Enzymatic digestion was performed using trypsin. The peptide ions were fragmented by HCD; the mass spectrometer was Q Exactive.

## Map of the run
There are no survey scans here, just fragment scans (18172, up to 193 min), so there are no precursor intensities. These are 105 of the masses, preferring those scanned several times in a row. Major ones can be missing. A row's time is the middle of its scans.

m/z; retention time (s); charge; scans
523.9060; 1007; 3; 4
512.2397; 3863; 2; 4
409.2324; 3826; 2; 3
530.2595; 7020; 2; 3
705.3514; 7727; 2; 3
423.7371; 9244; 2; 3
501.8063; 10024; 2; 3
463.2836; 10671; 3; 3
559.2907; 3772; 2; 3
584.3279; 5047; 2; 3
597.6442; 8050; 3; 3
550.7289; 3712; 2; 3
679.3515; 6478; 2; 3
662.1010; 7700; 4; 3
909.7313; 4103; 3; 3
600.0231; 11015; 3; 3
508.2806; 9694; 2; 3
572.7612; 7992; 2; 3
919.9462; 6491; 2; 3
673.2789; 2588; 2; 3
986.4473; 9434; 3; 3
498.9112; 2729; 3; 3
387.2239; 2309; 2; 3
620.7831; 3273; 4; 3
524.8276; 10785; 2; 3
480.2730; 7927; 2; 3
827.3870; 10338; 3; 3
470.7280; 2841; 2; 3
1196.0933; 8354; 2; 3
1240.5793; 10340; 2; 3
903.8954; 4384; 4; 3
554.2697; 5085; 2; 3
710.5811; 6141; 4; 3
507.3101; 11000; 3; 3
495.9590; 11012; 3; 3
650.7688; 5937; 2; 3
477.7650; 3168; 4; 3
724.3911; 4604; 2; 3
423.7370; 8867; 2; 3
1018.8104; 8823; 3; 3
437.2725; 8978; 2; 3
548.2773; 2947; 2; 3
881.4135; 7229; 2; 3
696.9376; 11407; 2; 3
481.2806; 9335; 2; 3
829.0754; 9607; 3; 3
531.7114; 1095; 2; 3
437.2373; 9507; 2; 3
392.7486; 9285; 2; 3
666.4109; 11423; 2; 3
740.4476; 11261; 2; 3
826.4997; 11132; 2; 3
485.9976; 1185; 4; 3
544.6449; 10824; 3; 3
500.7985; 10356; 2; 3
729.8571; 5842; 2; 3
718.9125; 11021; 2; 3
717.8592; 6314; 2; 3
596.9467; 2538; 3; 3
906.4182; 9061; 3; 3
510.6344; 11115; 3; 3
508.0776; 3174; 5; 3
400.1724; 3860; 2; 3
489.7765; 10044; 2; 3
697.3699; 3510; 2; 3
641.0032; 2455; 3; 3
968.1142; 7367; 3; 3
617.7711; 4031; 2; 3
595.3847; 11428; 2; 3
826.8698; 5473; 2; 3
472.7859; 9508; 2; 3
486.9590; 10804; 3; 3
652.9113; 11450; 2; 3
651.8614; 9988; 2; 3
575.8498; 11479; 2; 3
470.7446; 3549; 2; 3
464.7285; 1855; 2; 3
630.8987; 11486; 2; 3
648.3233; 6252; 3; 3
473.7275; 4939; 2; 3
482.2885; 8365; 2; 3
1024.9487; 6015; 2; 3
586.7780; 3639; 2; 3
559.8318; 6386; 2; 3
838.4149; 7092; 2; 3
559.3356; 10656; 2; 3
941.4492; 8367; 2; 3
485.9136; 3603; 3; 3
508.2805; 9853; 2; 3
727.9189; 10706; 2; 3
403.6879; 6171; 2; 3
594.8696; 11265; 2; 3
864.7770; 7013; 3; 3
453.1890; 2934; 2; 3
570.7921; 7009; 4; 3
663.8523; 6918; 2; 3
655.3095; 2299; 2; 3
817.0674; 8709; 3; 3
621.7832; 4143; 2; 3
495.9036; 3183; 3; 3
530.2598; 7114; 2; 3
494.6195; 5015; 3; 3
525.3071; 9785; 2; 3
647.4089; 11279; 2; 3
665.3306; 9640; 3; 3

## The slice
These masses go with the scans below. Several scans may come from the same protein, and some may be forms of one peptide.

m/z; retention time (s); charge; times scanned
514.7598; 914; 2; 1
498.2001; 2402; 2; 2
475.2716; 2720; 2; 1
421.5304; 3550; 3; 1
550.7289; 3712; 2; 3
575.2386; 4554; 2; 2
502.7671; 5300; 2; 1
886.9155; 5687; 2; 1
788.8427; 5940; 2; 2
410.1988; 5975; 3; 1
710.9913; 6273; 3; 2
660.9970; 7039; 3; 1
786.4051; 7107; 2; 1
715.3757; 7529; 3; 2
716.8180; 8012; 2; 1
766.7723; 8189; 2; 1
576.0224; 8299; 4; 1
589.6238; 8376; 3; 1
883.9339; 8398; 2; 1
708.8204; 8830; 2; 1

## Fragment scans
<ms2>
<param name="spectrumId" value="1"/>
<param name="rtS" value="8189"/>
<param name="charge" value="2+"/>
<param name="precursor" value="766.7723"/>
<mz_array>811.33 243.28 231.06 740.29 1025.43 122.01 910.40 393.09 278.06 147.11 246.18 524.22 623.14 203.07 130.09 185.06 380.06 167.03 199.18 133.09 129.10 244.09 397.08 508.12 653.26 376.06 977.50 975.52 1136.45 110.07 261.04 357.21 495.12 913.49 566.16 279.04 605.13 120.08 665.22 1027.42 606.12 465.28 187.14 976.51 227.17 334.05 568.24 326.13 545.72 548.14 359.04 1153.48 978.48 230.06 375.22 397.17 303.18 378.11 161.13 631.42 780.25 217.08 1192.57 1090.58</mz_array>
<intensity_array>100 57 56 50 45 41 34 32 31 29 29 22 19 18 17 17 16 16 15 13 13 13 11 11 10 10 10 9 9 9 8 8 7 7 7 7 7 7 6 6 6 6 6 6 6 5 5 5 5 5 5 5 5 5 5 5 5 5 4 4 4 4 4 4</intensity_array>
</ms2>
Proposed peptide: DDC[+45.9877]QDVASEC[+45.9877]EVK (0.90)
Peaks accounted for: y1 +K at 147.11, y2 +V at 246.18, y3 +E at 375.22, y4 +C[+45.9877] at 524.22, y5 +E at 653.26, y6 +S at 740.29, y7 +A at 811.33, y8 +V at 910.40, y9 +D at 1025.43, y10 +Q at 1153.48, b2 +DD at 231.06, b3 +C[+45.9877] at 380.06, b4 +Q at 508.12, b5 +D at 623.14, y1-H2O at 129.10, y1-NH3 at 130.09, y3-H2O at 357.21, y10-NH3 at 1136.45, y10-H2O^2 at 568.24, b5-H2O at 605.13, b5-NH3 at 606.12, a2 at 203.07, int SE at 217.08, int QD at 244.09, int C[+45.9877]Q at 278.06, int C[+45.9877]EV at 378.11, int DC[+45.9877]Q at 393.09, int SEC[+45.9877]E at 495.12

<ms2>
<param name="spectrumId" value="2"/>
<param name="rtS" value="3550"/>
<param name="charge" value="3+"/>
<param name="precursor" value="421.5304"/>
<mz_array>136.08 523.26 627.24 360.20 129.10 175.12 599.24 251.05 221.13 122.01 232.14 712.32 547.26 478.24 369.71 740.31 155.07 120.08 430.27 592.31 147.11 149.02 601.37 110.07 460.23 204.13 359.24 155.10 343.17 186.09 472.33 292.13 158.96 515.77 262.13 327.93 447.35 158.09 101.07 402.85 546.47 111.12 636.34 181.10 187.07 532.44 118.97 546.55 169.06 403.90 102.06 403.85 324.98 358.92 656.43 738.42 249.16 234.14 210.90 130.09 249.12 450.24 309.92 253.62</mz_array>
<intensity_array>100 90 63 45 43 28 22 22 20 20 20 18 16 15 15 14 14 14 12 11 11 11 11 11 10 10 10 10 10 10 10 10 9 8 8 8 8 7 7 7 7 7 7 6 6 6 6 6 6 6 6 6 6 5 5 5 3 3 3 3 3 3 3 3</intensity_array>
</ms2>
Proposed peptide: RYGTC[+45.9877]IYQGR (0.90)
Peaks accounted for: y1 +R at 175.12, y2 +G at 232.14, y3 +Q at 360.20, y4 +Y at 523.26, y4^2 at 262.13, y5 +I at 636.34, b4 at 478.24, b5 +C[+45.9877] at 627.24, b6 +I at 740.31, y1-NH3 at 158.09, y3-NH3 at 343.17, y4-NH3^2 at 253.62, b4-H2O at 460.23, a4 at 450.24, a5 at 599.24, a6 at 712.32, int QG at 186.09, int YQ at 292.13, Imm-Q at 101.07, Imm-Y at 136.08

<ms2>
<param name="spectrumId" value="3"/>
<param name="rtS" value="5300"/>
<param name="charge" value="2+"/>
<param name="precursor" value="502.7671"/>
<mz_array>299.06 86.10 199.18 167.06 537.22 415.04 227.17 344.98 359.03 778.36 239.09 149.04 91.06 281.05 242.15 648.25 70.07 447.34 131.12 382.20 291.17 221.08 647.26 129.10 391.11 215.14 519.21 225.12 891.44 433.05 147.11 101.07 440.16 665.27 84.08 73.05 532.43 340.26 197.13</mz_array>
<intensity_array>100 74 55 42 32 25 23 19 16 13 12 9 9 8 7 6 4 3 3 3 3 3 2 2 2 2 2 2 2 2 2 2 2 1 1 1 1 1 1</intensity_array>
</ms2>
Proposed peptide: IILQPC[+45.9877]GSK (0.90)
Peaks accounted for: y1 +K at 147.11, y3 +GS at 291.17, y4 +C[+45.9877] at 440.16, y5 +P at 537.22, y6 +Q at 665.27, y7 +L at 778.36, y8 +I at 891.44, b2 +II at 227.17, b3 +L at 340.26, y1-H2O at 129.10, y5-H2O at 519.21, y6-H2O at 647.26, y6-NH3 at 648.25, a2 at 199.18, int LQ at 242.15, int PC[+45.9877]GS at 391.11, Imm-P at 70.07, Imm-K-NH3 at 84.08, Imm-L/I at 86.10, Imm-Q at 101.07

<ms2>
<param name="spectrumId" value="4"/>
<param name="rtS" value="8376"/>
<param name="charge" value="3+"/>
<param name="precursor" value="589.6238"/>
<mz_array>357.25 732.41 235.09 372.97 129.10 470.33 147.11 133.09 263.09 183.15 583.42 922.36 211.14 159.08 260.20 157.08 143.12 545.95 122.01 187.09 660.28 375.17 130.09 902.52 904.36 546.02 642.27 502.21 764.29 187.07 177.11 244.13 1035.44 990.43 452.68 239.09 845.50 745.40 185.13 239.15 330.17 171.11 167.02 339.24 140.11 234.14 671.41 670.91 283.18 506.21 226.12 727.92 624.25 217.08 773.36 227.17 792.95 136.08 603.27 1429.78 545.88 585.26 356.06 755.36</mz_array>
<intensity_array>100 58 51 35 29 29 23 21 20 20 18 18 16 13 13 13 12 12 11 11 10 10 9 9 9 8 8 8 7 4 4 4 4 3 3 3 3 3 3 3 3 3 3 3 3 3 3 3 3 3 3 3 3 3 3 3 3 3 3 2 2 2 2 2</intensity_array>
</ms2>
Proposed peptide: C[+45.9877]IKDEETGLC[+45.9877]LLPLK (0.90)
Peaks accounted for: y1 +K at 147.11, y2 +L at 260.20, y3 +P at 357.25, y4 +L at 470.33, y5 +L at 583.42, y6 +C[+45.9877] at 732.41, y7 +L at 845.50, y8 +G at 902.52, b2 +C[+45.9877]I at 263.09, b4 +KD at 506.21, b6 +EE at 764.29, b8 +TG at 922.36, b9 +L at 1035.44, y1-H2O at 129.10, y1-NH3 at 130.09, y3-H2O at 339.24, b3-H2O^2 at 187.09, b8-H2O at 904.36, b8-H2O^2 at 452.68, a1 at 122.01, a2 at 235.09, int GL-CO at 143.12, int TG at 159.08, int GL at 171.11, int LP-CO at 183.15, int LP at 211.14, int LL at 227.17, int KD at 244.13, int KDEE at 502.21

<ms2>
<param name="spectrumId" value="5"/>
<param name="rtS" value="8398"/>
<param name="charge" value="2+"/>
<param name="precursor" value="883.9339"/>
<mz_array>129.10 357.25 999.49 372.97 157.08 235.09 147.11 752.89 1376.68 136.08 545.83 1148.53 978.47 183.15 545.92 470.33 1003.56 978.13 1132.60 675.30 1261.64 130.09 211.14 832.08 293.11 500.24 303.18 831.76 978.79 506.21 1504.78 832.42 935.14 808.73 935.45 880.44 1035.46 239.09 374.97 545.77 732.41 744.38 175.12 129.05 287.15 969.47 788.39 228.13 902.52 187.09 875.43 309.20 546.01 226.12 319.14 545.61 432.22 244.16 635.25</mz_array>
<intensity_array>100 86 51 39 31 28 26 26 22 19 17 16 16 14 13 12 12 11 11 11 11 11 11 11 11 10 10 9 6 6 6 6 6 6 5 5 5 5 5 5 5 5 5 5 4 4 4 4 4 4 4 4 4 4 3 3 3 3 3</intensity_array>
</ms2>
The same neutral mass as scan 4, at another charge and at about the same time. Shared peaks include scan 4's b4, b9, y1, y3, y4, y6 and y8.
Proposed peptide: C[+45.9877]IKDEETGLC[+45.9877]LLPLK (0.90)
Peaks accounted for: y1 +K at 147.11, y3 +PL at 357.25, y4 +L at 470.33, y6 +C[+45.9877]L at 732.41, y8 +GL at 902.52, y9 +T at 1003.56, y10 +E at 1132.60, y11 +E at 1261.64, y12 +D at 1376.68, y13 +K at 1504.78, y13^2 at 752.89, b4 at 506.21, b5 +E at 635.25, b9 at 1035.46, y1-H2O at 129.10, y1-NH3 at 130.09, y13-NH3^2 at 744.38, a2 at 235.09, precursor-NH3^2 at 875.43

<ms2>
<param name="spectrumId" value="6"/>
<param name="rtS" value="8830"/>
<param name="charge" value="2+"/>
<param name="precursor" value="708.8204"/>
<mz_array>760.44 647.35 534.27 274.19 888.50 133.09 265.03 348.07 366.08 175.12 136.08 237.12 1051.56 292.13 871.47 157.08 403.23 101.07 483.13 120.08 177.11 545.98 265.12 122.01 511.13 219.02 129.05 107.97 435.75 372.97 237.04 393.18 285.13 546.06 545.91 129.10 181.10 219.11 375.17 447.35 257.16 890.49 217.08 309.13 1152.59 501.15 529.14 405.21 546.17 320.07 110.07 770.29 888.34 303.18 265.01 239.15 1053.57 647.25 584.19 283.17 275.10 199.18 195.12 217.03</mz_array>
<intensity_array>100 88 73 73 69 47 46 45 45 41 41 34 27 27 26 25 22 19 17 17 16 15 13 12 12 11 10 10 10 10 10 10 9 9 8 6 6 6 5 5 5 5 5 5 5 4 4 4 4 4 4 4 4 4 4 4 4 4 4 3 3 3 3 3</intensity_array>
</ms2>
Proposed peptide: C[+45.9877]DTYQLIMEVR (0.90)
Peaks accounted for: y1 +R at 175.12, y2 +V at 274.19, y3 +E at 403.23, y4 +M at 534.27, y5 +I at 647.35, y6 +L at 760.44, y7 +Q at 888.50, y8 +Y at 1051.56, b2 +C[+45.9877]D at 265.03, b3 +T at 366.08, b4 +Y at 529.14, b6 +QL at 770.29, y2-NH3 at 257.16, y7-NH3 at 871.47, y7-H2O^2 at 435.75, b3-H2O at 348.07, b4-H2O at 511.13, a1 at 122.01, a2 at 237.04, a4 at 501.15, int DT at 217.08, int TY-CO at 237.12, int TY at 265.12, int YQ at 292.13, int TYQ-H2O at 375.17, int TYQ at 393.18, Imm-Q at 101.07, Imm-Y at 136.08

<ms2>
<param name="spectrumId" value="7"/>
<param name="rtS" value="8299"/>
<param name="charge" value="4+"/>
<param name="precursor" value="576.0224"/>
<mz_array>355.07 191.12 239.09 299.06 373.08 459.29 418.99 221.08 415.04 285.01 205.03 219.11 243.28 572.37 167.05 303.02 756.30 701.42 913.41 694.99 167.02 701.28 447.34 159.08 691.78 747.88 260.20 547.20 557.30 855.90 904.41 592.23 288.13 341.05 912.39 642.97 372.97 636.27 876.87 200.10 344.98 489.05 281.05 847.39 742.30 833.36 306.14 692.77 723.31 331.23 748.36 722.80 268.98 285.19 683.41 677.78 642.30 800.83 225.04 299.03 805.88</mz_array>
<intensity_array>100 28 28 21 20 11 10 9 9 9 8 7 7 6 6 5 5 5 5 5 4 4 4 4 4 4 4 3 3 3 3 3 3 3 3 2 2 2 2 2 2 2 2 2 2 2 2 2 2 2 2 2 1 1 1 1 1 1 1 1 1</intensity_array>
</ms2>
Proposed peptide: AFSAVDTDGNGTINAQELGAALK with a calcium ion in place of two protons (+37.947 Da) (unlocalised) (0.40); else anything else (0.60)
Peaks accounted for: y2 +LK at 260.20, y3 +A at 331.23, y5 +GA at 459.29, y6 +L at 572.37, y7 +E at 701.42, y17^2 at 855.90, y18^2 +D at 913.41, b2 +AF at 219.11, b3 +S at 306.14, y7-H2O at 683.41, y17-NH3^2 at 847.39, y18-H2O^2 at 904.41, b3-H2O at 288.13, a2 at 191.12, int GAA at 200.10

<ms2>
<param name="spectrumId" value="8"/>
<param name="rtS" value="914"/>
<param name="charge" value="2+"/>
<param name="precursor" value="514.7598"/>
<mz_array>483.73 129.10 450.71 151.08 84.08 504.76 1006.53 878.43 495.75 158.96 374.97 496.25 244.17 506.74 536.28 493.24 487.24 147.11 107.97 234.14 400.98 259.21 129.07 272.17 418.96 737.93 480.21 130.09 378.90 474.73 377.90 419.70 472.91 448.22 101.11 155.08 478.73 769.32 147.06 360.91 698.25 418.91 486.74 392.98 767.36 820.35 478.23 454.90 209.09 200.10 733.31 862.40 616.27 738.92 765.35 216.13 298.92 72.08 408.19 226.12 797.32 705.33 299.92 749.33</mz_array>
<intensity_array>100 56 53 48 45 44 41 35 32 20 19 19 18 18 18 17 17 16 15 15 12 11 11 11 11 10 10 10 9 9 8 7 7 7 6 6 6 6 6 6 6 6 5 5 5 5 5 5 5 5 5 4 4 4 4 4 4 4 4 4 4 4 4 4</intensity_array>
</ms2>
Proposed peptide: none found

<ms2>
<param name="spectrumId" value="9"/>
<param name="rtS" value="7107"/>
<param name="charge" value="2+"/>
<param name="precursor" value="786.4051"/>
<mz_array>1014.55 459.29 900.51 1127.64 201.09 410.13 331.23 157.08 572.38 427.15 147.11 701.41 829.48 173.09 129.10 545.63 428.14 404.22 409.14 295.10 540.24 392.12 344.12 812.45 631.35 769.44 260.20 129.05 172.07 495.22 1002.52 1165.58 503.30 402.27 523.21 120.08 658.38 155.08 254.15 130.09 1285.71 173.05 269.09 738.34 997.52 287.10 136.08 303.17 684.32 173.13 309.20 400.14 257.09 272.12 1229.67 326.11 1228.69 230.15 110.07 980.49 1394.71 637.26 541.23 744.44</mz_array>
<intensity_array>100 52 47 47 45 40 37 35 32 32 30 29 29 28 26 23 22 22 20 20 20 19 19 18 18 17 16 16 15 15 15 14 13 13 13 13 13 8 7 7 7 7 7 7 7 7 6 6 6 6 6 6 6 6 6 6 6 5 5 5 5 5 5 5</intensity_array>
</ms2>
Proposed peptide: DGNGTINAQELGAALK (0.99)
Peaks accounted for: y1 +K at 147.11, y2 +L at 260.20, y3 +A at 331.23, y4 +A at 402.27, y5 +G at 459.29, y6 +L at 572.38, y7 +E at 701.41, y8 +Q at 829.48, y9 +A at 900.51, y10 +N at 1014.55, y11 +I at 1127.64, y12 +T at 1228.69, y13 +G at 1285.71, b2 +DG at 173.05, b3 +N at 287.10, b4 +G at 344.12, y1-H2O at 129.10, y1-NH3 at 130.09, y8-NH3 at 812.45, y10-NH3 at 997.52, b3-H2O at 269.09, b4-H2O at 326.11, b5-H2O at 427.15, b5-NH3 at 428.14, b6-H2O at 540.24, int GN at 172.07

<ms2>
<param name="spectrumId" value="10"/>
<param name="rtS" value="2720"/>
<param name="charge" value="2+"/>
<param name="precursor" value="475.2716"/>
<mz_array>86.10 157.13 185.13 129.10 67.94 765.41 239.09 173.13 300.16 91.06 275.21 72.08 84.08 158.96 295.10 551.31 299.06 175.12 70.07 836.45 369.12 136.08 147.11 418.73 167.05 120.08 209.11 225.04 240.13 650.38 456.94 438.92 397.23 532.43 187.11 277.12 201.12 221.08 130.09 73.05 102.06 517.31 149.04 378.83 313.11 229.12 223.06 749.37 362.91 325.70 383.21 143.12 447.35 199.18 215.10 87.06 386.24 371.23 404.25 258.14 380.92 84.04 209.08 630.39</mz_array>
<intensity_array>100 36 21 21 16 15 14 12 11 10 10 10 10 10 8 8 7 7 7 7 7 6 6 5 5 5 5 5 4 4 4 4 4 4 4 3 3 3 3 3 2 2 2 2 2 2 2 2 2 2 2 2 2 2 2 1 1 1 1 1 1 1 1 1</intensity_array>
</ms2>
Proposed peptide: LADVFEKK (0.99)
Peaks accounted for: y1 +K at 147.11, y2 +K at 275.21, y3 +E at 404.25, y4 +F at 551.31, y5 +V at 650.38, y5^2 at 325.70, y6 +D at 765.41, y6^2 at 383.21, y7 +A at 836.45, y7^2 at 418.73, b2 +LA at 185.13, b3 +D at 300.16, y1-H2O at 129.10, y1-NH3 at 130.09, y3-H2O at 386.24, a2 at 157.13, int DV-CO at 187.11, int DV at 215.10, int EK-H2O at 240.13, int EK at 258.14, int FE at 277.12, Imm-V at 72.08, Imm-E-H2O at 84.04, Imm-K-NH3 at 84.08, Imm-L/I at 86.10, Imm-E at 102.06, Imm-F at 120.08

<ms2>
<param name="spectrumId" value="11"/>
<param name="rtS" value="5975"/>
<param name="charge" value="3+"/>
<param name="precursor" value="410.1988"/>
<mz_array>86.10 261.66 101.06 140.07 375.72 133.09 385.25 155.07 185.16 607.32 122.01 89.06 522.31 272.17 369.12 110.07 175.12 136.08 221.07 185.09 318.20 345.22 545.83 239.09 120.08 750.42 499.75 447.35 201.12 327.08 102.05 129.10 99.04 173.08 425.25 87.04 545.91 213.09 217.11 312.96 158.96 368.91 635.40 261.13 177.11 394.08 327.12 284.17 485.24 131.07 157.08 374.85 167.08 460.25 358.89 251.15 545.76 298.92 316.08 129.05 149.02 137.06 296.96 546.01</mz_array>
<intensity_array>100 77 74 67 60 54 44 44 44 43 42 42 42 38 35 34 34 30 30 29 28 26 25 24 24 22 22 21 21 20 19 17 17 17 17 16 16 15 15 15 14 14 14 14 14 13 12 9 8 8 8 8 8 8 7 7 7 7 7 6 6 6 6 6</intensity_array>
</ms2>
Proposed peptide: ETC[+45.9877]VDLHLPR (0.90)
Peaks accounted for: y1 +R at 175.12, y2 +P at 272.17, y3 +L at 385.25, y4 +H at 522.31, y4^2 at 261.66, y5 +L at 635.40, y5^2 at 318.20, y6 +D at 750.42, y6^2 at 375.72, y7^2 +V at 425.25, y8^2 +C[+45.9877] at 499.75, b2-H2O at 213.09, a1 at 102.05, Imm-L/I at 86.10, Imm-H at 110.07

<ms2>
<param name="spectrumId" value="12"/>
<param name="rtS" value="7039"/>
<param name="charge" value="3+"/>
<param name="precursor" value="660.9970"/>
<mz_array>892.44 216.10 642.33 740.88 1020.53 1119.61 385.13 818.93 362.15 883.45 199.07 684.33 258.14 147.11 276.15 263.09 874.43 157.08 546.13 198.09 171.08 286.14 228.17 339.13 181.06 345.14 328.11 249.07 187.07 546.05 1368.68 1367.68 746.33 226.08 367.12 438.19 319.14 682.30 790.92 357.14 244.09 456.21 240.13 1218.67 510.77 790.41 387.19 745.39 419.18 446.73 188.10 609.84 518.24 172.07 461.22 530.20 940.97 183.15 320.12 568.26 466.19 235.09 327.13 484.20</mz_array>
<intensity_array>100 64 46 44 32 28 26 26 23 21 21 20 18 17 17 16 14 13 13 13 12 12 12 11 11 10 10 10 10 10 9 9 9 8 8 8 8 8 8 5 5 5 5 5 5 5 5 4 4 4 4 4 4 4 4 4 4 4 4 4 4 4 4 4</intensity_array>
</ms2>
Proposed peptide: TNEGVLC[+45.9877]VVKPLNYEEK (0.90)
Peaks accounted for: y1 +K at 147.11, y2 +E at 276.15, y4 +YE at 568.26, y5 +N at 682.30, y7 +PL at 892.44, y7^2 at 446.73, y8 +K at 1020.53, y8^2 at 510.77, y9 +V at 1119.61, y10 +V at 1218.67, y10^2 at 609.84, y11 +C[+45.9877] at 1367.68, y11^2 at 684.33, y12^2 +L at 740.88, y13^2 +V at 790.41, y14^2 +G at 818.93, y15^2 +E at 883.45, b2 +TN at 216.10, b3 +E at 345.14, y2-H2O at 258.14, y3-H2O at 387.19, y7-H2O at 874.43, b2-H2O at 198.09, b2-NH3 at 199.07, b3-H2O at 327.13, b3-NH3 at 328.11, b4-NH3 at 385.13, b5-NH3 at 484.20, a2 at 188.10, int EG at 187.07, int NE-H2O at 226.08, int VK at 228.17, int LC[+45.9877]-CO at 235.09, int NE at 244.09, int C[+45.9877]V at 249.07, int LC[+45.9877] at 263.09, int EGV at 286.14, int VLC[+45.9877] at 362.15, int GVLC[+45.9877] at 419.18, int VLC[+45.9877]V at 461.22, y13^2 isotope at 790.92, y11 isotope at 1368.68

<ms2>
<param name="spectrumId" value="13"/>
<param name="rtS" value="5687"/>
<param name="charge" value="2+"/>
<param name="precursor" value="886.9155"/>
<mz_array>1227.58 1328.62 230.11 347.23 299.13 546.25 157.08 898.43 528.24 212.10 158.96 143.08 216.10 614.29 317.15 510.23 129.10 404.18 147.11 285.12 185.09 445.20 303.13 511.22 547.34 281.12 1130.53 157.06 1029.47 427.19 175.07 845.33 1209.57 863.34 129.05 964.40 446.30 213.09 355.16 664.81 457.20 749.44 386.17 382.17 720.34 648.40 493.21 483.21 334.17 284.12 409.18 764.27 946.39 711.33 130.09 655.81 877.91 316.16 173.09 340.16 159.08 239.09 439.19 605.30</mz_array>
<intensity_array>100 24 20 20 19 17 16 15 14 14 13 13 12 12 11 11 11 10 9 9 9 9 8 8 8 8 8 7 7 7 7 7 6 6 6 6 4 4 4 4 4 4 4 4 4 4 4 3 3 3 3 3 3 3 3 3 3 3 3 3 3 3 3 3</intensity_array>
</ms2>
Proposed peptide: AASSQTPTMC[+45.9877]TTTVTVK (0.90)
Peaks accounted for: y1 +K at 147.11, y3 +TV at 347.23, y4 +V at 446.30, y5 +T at 547.34, y6 +T at 648.40, y7 +T at 749.44, y8 +C[+45.9877] at 898.43, y9 +M at 1029.47, y10 +T at 1130.53, y11 +P at 1227.58, y11^2 at 614.29, y12 +T at 1328.62, y12^2 at 664.81, b2 +AA at 143.08, b3 +S at 230.11, b4 +S at 317.15, b5 +Q at 445.20, b6 +T at 546.25, y1-H2O at 129.10, y1-NH3 at 130.09, y11-H2O at 1209.57, y12-H2O^2 at 655.81, b3-H2O at 212.10, b4-H2O at 299.13, b5-H2O at 427.19, b6-H2O at 528.24, precursor-H2O^2 at 877.91, int SS-H2O at 157.06, int AS at 159.08, int SS at 175.07, int SQ at 216.10, int SSQ-H2O at 285.12, int SSQ at 303.13, int SSQT at 404.18

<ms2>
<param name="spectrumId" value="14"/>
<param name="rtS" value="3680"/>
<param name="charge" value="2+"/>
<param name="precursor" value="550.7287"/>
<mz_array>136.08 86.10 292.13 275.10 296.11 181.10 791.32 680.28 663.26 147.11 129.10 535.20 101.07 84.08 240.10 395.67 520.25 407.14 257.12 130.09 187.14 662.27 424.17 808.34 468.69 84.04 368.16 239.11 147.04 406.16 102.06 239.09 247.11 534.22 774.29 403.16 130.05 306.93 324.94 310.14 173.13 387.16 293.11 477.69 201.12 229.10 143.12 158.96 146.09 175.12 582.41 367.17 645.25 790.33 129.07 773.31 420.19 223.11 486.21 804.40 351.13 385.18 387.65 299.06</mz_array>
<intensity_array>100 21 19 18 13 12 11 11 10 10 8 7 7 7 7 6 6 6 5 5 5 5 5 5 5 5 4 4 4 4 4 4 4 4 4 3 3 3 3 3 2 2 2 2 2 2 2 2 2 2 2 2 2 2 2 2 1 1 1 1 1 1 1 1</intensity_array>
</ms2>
Proposed peptide: [+42.0106]-SYQQQQC[+45.9877]K (0.90)
Peaks accounted for: y1 +K at 147.11, y2 +C[+45.9877] at 296.11, y3 +Q at 424.17, y5 +QQ at 680.28, y6 +Q at 808.34, y7^2 +Y at 486.21, b1 +[+42.0106]-S at 130.05, b2 +Y at 293.11, y1-H2O at 129.10, y1-NH3 at 130.09, y3-H2O at 406.16, y3-NH3 at 407.14, y4-H2O at 534.22, y4-NH3 at 535.20, y5-NH3 at 663.26, y6-NH3 at 791.32, y7-NH3^2 at 477.69, b2-H2O at 275.10, b3-H2O at 403.16, a1 at 102.06, int QQ at 257.12, int YQ at 292.13, int QQQ at 385.18, int YQQ at 420.19, Imm-Q-NH3 at 84.04, Imm-K-NH3 at 84.08, Imm-Q at 101.07, Imm-Y at 136.08

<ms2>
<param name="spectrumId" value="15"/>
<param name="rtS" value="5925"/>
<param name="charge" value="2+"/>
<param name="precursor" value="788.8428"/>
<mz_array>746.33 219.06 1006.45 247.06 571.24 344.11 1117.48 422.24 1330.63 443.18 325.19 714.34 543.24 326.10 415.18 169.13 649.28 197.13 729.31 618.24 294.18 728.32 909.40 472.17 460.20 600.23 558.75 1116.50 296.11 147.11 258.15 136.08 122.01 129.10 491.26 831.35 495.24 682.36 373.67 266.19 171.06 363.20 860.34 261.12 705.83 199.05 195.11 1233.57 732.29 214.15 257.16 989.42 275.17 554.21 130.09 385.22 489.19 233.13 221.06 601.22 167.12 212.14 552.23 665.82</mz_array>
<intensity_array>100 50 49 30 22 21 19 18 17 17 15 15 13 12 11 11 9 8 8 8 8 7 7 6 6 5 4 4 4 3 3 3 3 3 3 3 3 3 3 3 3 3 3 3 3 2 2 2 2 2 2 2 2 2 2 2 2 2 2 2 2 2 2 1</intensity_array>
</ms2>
Proposed peptide: C[+45.9877]PPVQPYPPC[+45.9877]QQK (0.90)
Peaks accounted for: y1 +K at 147.11, y2 +Q at 275.17, y4 +C[+45.9877]Q at 552.23, y5 +P at 649.28, y6 +P at 746.33, y6^2 at 373.67, y7 +Y at 909.40, y8 +P at 1006.45, y10 +VQ at 1233.57, y11 +P at 1330.63, y11^2 at 665.82, y12^2 +P at 714.34, b2 +C[+45.9877]P at 247.06, b3 +P at 344.11, b4 +V at 443.18, b5 +Q at 571.24, b7 +PY at 831.35, y1-H2O at 129.10, y1-NH3 at 130.09, y2-H2O at 257.16, y2-NH3 at 258.15, y3-H2O at 385.22, y6-NH3 at 729.31, y8-NH3 at 989.42, y9-NH3 at 1117.48, y12-NH3^2 at 705.83, b3-H2O at 326.10, b5-NH3 at 554.21, a1 at 122.01, a2 at 219.06, a4 at 415.18, a5 at 543.24, int PP-CO at 167.12, int PV-CO at 169.13, int PP at 195.11, int PV at 197.13, int PY-CO at 233.13, int PY at 261.12, int PPV at 294.18, int PVQ at 325.19, int PPVQ at 422.24, int PPC[+45.9877]Q at 472.17, int PPC[+45.9877]QQ at 600.23, int PPVQPY at 682.36, int PYPPC[+45.9877]Q at 732.29, Imm-Y at 136.08

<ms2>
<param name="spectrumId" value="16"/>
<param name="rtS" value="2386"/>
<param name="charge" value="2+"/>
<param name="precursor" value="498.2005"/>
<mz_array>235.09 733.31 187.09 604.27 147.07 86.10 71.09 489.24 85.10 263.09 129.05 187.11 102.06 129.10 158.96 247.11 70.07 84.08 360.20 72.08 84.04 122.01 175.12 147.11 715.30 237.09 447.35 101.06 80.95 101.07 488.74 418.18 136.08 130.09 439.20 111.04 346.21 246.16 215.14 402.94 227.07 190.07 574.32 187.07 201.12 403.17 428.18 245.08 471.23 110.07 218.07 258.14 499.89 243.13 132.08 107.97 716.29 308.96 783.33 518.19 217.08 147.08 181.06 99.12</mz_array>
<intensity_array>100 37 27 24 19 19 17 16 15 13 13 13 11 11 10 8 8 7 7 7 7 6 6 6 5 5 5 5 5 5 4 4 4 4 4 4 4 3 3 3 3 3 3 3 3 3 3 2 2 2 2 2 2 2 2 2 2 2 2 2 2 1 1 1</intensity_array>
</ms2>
Proposed peptide: C[+45.9877]LEDENAR (0.90)
Peaks accounted for: y1 +R at 175.12, y2 +A at 246.16, y3 +N at 360.20, y4 +E at 489.24, y5 +D at 604.27, y6 +E at 733.31, b2 +C[+45.9877]L at 263.09, y4-H2O at 471.23, y6-H2O at 715.30, y6-NH3 at 716.29, b2-H2O at 245.08, a1 at 122.01, a2 at 235.09, int LE-CO at 215.14, int LE at 243.13, Imm-E-H2O at 84.04, Imm-L/I at 86.10, Imm-E at 102.06

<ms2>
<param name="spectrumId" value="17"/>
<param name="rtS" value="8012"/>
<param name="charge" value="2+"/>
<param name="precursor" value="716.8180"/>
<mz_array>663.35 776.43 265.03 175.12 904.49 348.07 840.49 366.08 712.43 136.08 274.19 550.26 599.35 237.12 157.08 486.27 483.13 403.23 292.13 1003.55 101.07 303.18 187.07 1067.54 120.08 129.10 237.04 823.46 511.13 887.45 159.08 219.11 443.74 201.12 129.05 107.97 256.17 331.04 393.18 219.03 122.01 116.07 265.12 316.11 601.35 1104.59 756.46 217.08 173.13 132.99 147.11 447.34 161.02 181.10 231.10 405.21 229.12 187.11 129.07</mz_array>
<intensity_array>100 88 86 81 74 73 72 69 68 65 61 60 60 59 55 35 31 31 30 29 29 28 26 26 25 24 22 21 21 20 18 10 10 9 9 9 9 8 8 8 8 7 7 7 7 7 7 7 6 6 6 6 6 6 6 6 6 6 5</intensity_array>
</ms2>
Compared with scan 6, this peptide measures about 16.00 Da heavier. Shared peaks include scan 6's b2, b3, y1, y2 and y3. Moved by the same mass: that scan's y4 to 550.26, y5 to 663.35, y6 to 776.43, y7 to 904.49, y8 to 1067.54.
Proposed peptide: C[+45.9877]DTYQLIM[+15.9949]EVR (0.90)
Peaks accounted for: y1 +R at 175.12, y2 +V at 274.19, y3 +E at 403.23, y4 +M[+15.9949] at 550.26, y5 +I at 663.35, y6 +L at 776.43, y7 +Q at 904.49, y8 +Y at 1067.54, b2 +C[+45.9877]D at 265.03, b3 +T at 366.08, y4-CH4SO at 486.27, y5-CH4SO at 599.35, y6-CH4SO at 712.43, y7-CH4SO at 840.49, y7-H2O^2 at 443.74, b3-H2O at 348.07, b4-H2O at 511.13, a1 at 122.01, a2 at 237.04, int EV-CO at 201.12, int DT at 217.08, int EV at 229.12, int TY-CO at 237.12, int TY at 265.12, int YQ at 292.13, int TYQ at 393.18, int YQL at 405.21, Imm-Q at 101.07, Imm-Y at 136.08

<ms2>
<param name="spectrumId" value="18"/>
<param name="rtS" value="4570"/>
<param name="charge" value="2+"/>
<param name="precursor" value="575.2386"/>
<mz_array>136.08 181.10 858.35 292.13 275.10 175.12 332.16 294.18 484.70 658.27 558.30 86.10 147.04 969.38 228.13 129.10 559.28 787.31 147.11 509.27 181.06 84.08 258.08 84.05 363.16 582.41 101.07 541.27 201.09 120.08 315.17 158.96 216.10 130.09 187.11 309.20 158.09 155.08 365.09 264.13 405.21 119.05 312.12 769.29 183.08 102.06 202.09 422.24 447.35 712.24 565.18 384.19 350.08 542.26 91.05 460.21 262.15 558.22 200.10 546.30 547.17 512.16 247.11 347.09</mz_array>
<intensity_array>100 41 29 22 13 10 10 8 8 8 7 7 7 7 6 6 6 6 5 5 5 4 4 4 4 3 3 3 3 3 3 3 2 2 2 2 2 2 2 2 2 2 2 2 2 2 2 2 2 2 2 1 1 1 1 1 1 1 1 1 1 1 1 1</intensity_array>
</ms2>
Proposed peptide: YQAEC[+45.9877]SQFK (0.90)
Peaks accounted for: y1 +K at 147.11, y2 +F at 294.18, y3 +Q at 422.24, y4 +S at 509.27, y5 +C[+45.9877] at 658.27, y6 +E at 787.31, y7 +A at 858.35, b2 +YQ at 292.13, b3 +A at 363.16, y1-H2O at 129.10, y1-NH3 at 130.09, y3-NH3 at 405.21, y6-H2O at 769.29, y8-NH3 at 969.38, y8-H2O^2 at 484.70, b2-NH3 at 275.10, a2 at 264.13, int AE-H2O at 183.08, int QA at 200.10, int AE at 201.09, int SQ at 216.10, int C[+45.9877]SQ-H2O at 347.09, int AEC[+45.9877] at 350.08, int C[+45.9877]SQ at 365.09, int C[+45.9877]SQF at 512.16, Imm-E-H2O at 84.05, Imm-K-NH3 at 84.08, Imm-Q at 101.07, Imm-E at 102.06, Imm-F at 120.08, Imm-Y at 136.08

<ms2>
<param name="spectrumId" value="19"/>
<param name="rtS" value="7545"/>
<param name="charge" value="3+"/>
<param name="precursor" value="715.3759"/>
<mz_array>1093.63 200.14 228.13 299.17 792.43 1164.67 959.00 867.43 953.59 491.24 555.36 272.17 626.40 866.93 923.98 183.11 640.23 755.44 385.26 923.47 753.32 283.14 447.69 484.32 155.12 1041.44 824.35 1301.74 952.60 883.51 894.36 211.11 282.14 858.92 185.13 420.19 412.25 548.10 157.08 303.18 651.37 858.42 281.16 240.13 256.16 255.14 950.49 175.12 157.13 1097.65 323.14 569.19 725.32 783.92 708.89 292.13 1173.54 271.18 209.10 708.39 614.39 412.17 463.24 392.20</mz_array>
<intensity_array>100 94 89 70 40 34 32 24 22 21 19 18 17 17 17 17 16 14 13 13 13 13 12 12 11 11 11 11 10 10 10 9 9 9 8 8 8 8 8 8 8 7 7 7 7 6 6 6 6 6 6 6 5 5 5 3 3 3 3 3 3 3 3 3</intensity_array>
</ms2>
Proposed peptide: NLALC[+45.9877]PANHAPLQEAAVIPR (0.90)
Peaks accounted for: y1 +R at 175.12, y2 +P at 272.17, y3 +I at 385.26, y4 +V at 484.32, y5 +A at 555.36, y6 +A at 626.40, y7 +E at 755.44, y8 +Q at 883.51, y10 +PL at 1093.63, y11 +A at 1164.67, y12 +H at 1301.74, y12^2 at 651.37, y13^2 +N at 708.39, y15^2 +PA at 792.43, y16^2 +C[+45.9877] at 866.93, y17^2 +L at 923.47, y18^2 +A at 959.00, b2 +NL at 228.13, b3 +A at 299.17, b4 +L at 412.25, y2-NH3 at 255.14, y15-NH3^2 at 783.92, y16-NH3^2 at 858.42, y18-NH3^2 at 950.49, b2-NH3 at 211.11, b3-H2O at 281.16, b3-NH3 at 282.14, a2 at 200.14, a3 at 271.18, int LA-CO at 157.13, int LA at 185.13, int HA at 209.10, int PAN at 283.14, int ANH at 323.14, int PANH at 420.19, int PANHA at 491.24, y16-NH3^2 isotope at 858.92, y16^2 isotope at 867.43, y17^2 isotope at 923.98

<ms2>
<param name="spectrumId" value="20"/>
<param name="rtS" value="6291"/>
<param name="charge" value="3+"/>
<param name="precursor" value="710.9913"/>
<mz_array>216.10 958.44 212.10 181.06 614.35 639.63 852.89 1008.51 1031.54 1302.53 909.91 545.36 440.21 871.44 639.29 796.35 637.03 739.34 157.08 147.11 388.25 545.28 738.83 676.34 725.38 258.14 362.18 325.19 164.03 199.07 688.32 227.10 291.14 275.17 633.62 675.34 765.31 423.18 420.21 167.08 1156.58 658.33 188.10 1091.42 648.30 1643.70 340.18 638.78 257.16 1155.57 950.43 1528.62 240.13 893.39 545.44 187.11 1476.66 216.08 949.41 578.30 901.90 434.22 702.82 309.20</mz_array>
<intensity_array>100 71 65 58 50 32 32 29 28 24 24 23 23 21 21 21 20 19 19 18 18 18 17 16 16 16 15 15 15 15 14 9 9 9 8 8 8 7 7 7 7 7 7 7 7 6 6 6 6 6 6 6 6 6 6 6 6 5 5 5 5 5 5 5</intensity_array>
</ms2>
Proposed peptide: SQPNLDTC[+45.9877]AFHEQPELQK (0.90)
Peaks accounted for: y1 +K at 147.11, y2 +Q at 275.17, y3 +L at 388.25, y5 +PE at 614.35, y7 +EQ at 871.44, y8 +H at 1008.51, y9 +F at 1155.57, y9^2 at 578.30, y11^2 +C[+45.9877]A at 688.32, y12 +T at 1476.66, y12^2 at 738.83, y13^2 +D at 796.35, y14^2 +L at 852.89, y15^2 +N at 909.91, y16^2 +P at 958.44, y16^3 at 639.29, b2 +SQ at 216.10, y2-H2O at 257.16, y2-NH3 at 258.14, y6-NH3 at 725.38, b2-NH3 at 199.07, b7-NH3 at 739.34, a2 at 188.10, int PN at 212.10, int PE at 227.10, int PNL at 325.19, int PEL at 340.18, int PNLD at 440.21, y16^3 isotope at 639.63

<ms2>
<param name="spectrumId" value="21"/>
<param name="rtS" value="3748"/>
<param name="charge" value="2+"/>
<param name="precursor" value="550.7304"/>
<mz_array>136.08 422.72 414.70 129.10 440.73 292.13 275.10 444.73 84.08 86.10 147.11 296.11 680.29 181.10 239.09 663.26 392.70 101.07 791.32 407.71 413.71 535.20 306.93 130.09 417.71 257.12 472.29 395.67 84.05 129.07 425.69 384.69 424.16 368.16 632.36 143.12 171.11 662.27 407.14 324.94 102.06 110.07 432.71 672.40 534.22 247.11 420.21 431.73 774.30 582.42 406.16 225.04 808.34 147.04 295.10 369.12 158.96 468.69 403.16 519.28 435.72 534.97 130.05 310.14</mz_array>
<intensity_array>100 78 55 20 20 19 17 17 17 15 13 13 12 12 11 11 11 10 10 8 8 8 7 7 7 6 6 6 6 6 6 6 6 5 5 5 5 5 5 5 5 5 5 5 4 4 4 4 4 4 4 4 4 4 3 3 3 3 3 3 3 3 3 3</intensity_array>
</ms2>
The same precursor as scan 14. Shared peaks include scan 14's b1, y1, y2, y3, y5 and y6.
Proposed peptide: [+42.0106]-SYQQQQC[+45.9877]K (0.90)
Peaks accounted for: y1 +K at 147.11, y2 +C[+45.9877] at 296.11, y3 +Q at 424.16, y5 +QQ at 680.29, y6 +Q at 808.34, b1 +[+42.0106]-S at 130.05, y1-H2O at 129.10, y1-NH3 at 130.09, y3-H2O at 406.16, y3-NH3 at 407.14, y4-H2O at 534.22, y4-NH3 at 535.20, y5-NH3 at 663.26, y6-NH3 at 791.32, b2-H2O at 275.10, b3-H2O at 403.16, a1 at 102.06, Imm-Q-NH3 at 84.05, Imm-K-NH3 at 84.08, Imm-Q at 101.07, Imm-Y at 136.08

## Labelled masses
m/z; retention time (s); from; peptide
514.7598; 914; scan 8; not assigned
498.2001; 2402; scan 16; C[+45.9877]LEDENAR
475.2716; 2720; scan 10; LADVFEKK
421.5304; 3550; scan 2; RYGTC[+45.9877]IYQGR
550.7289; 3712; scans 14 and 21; [+42.0106]-SYQQQQC[+45.9877]K
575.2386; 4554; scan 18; YQAEC[+45.9877]SQFK
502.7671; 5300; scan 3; IILQPC[+45.9877]GSK
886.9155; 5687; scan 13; AASSQTPTMC[+45.9877]TTTVTVK
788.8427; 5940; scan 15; C[+45.9877]PPVQPYPPC[+45.9877]QQK
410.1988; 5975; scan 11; ETC[+45.9877]VDLHLPR
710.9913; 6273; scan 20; SQPNLDTC[+45.9877]AFHEQPELQK
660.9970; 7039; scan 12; TNEGVLC[+45.9877]VVKPLNYEEK
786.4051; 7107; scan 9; DGNGTINAQELGAALK
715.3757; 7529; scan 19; NLALC[+45.9877]PANHAPLQEAAVIPR
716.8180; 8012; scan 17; C[+45.9877]DTYQLIM[+15.9949]EVR
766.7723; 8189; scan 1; DDC[+45.9877]QDVASEC[+45.9877]EVK
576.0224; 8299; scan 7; AFSAVDTDGNGTINAQELGAALK and a calcium ion in place of two protons (+37.947 Da), position not fixed by the fragments (only a guess)
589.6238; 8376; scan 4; C[+45.9877]IKDEETGLC[+45.9877]LLPLK
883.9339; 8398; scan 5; C[+45.9877]IKDEETGLC[+45.9877]LLPLK
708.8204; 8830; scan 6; C[+45.9877]DTYQLIMEVR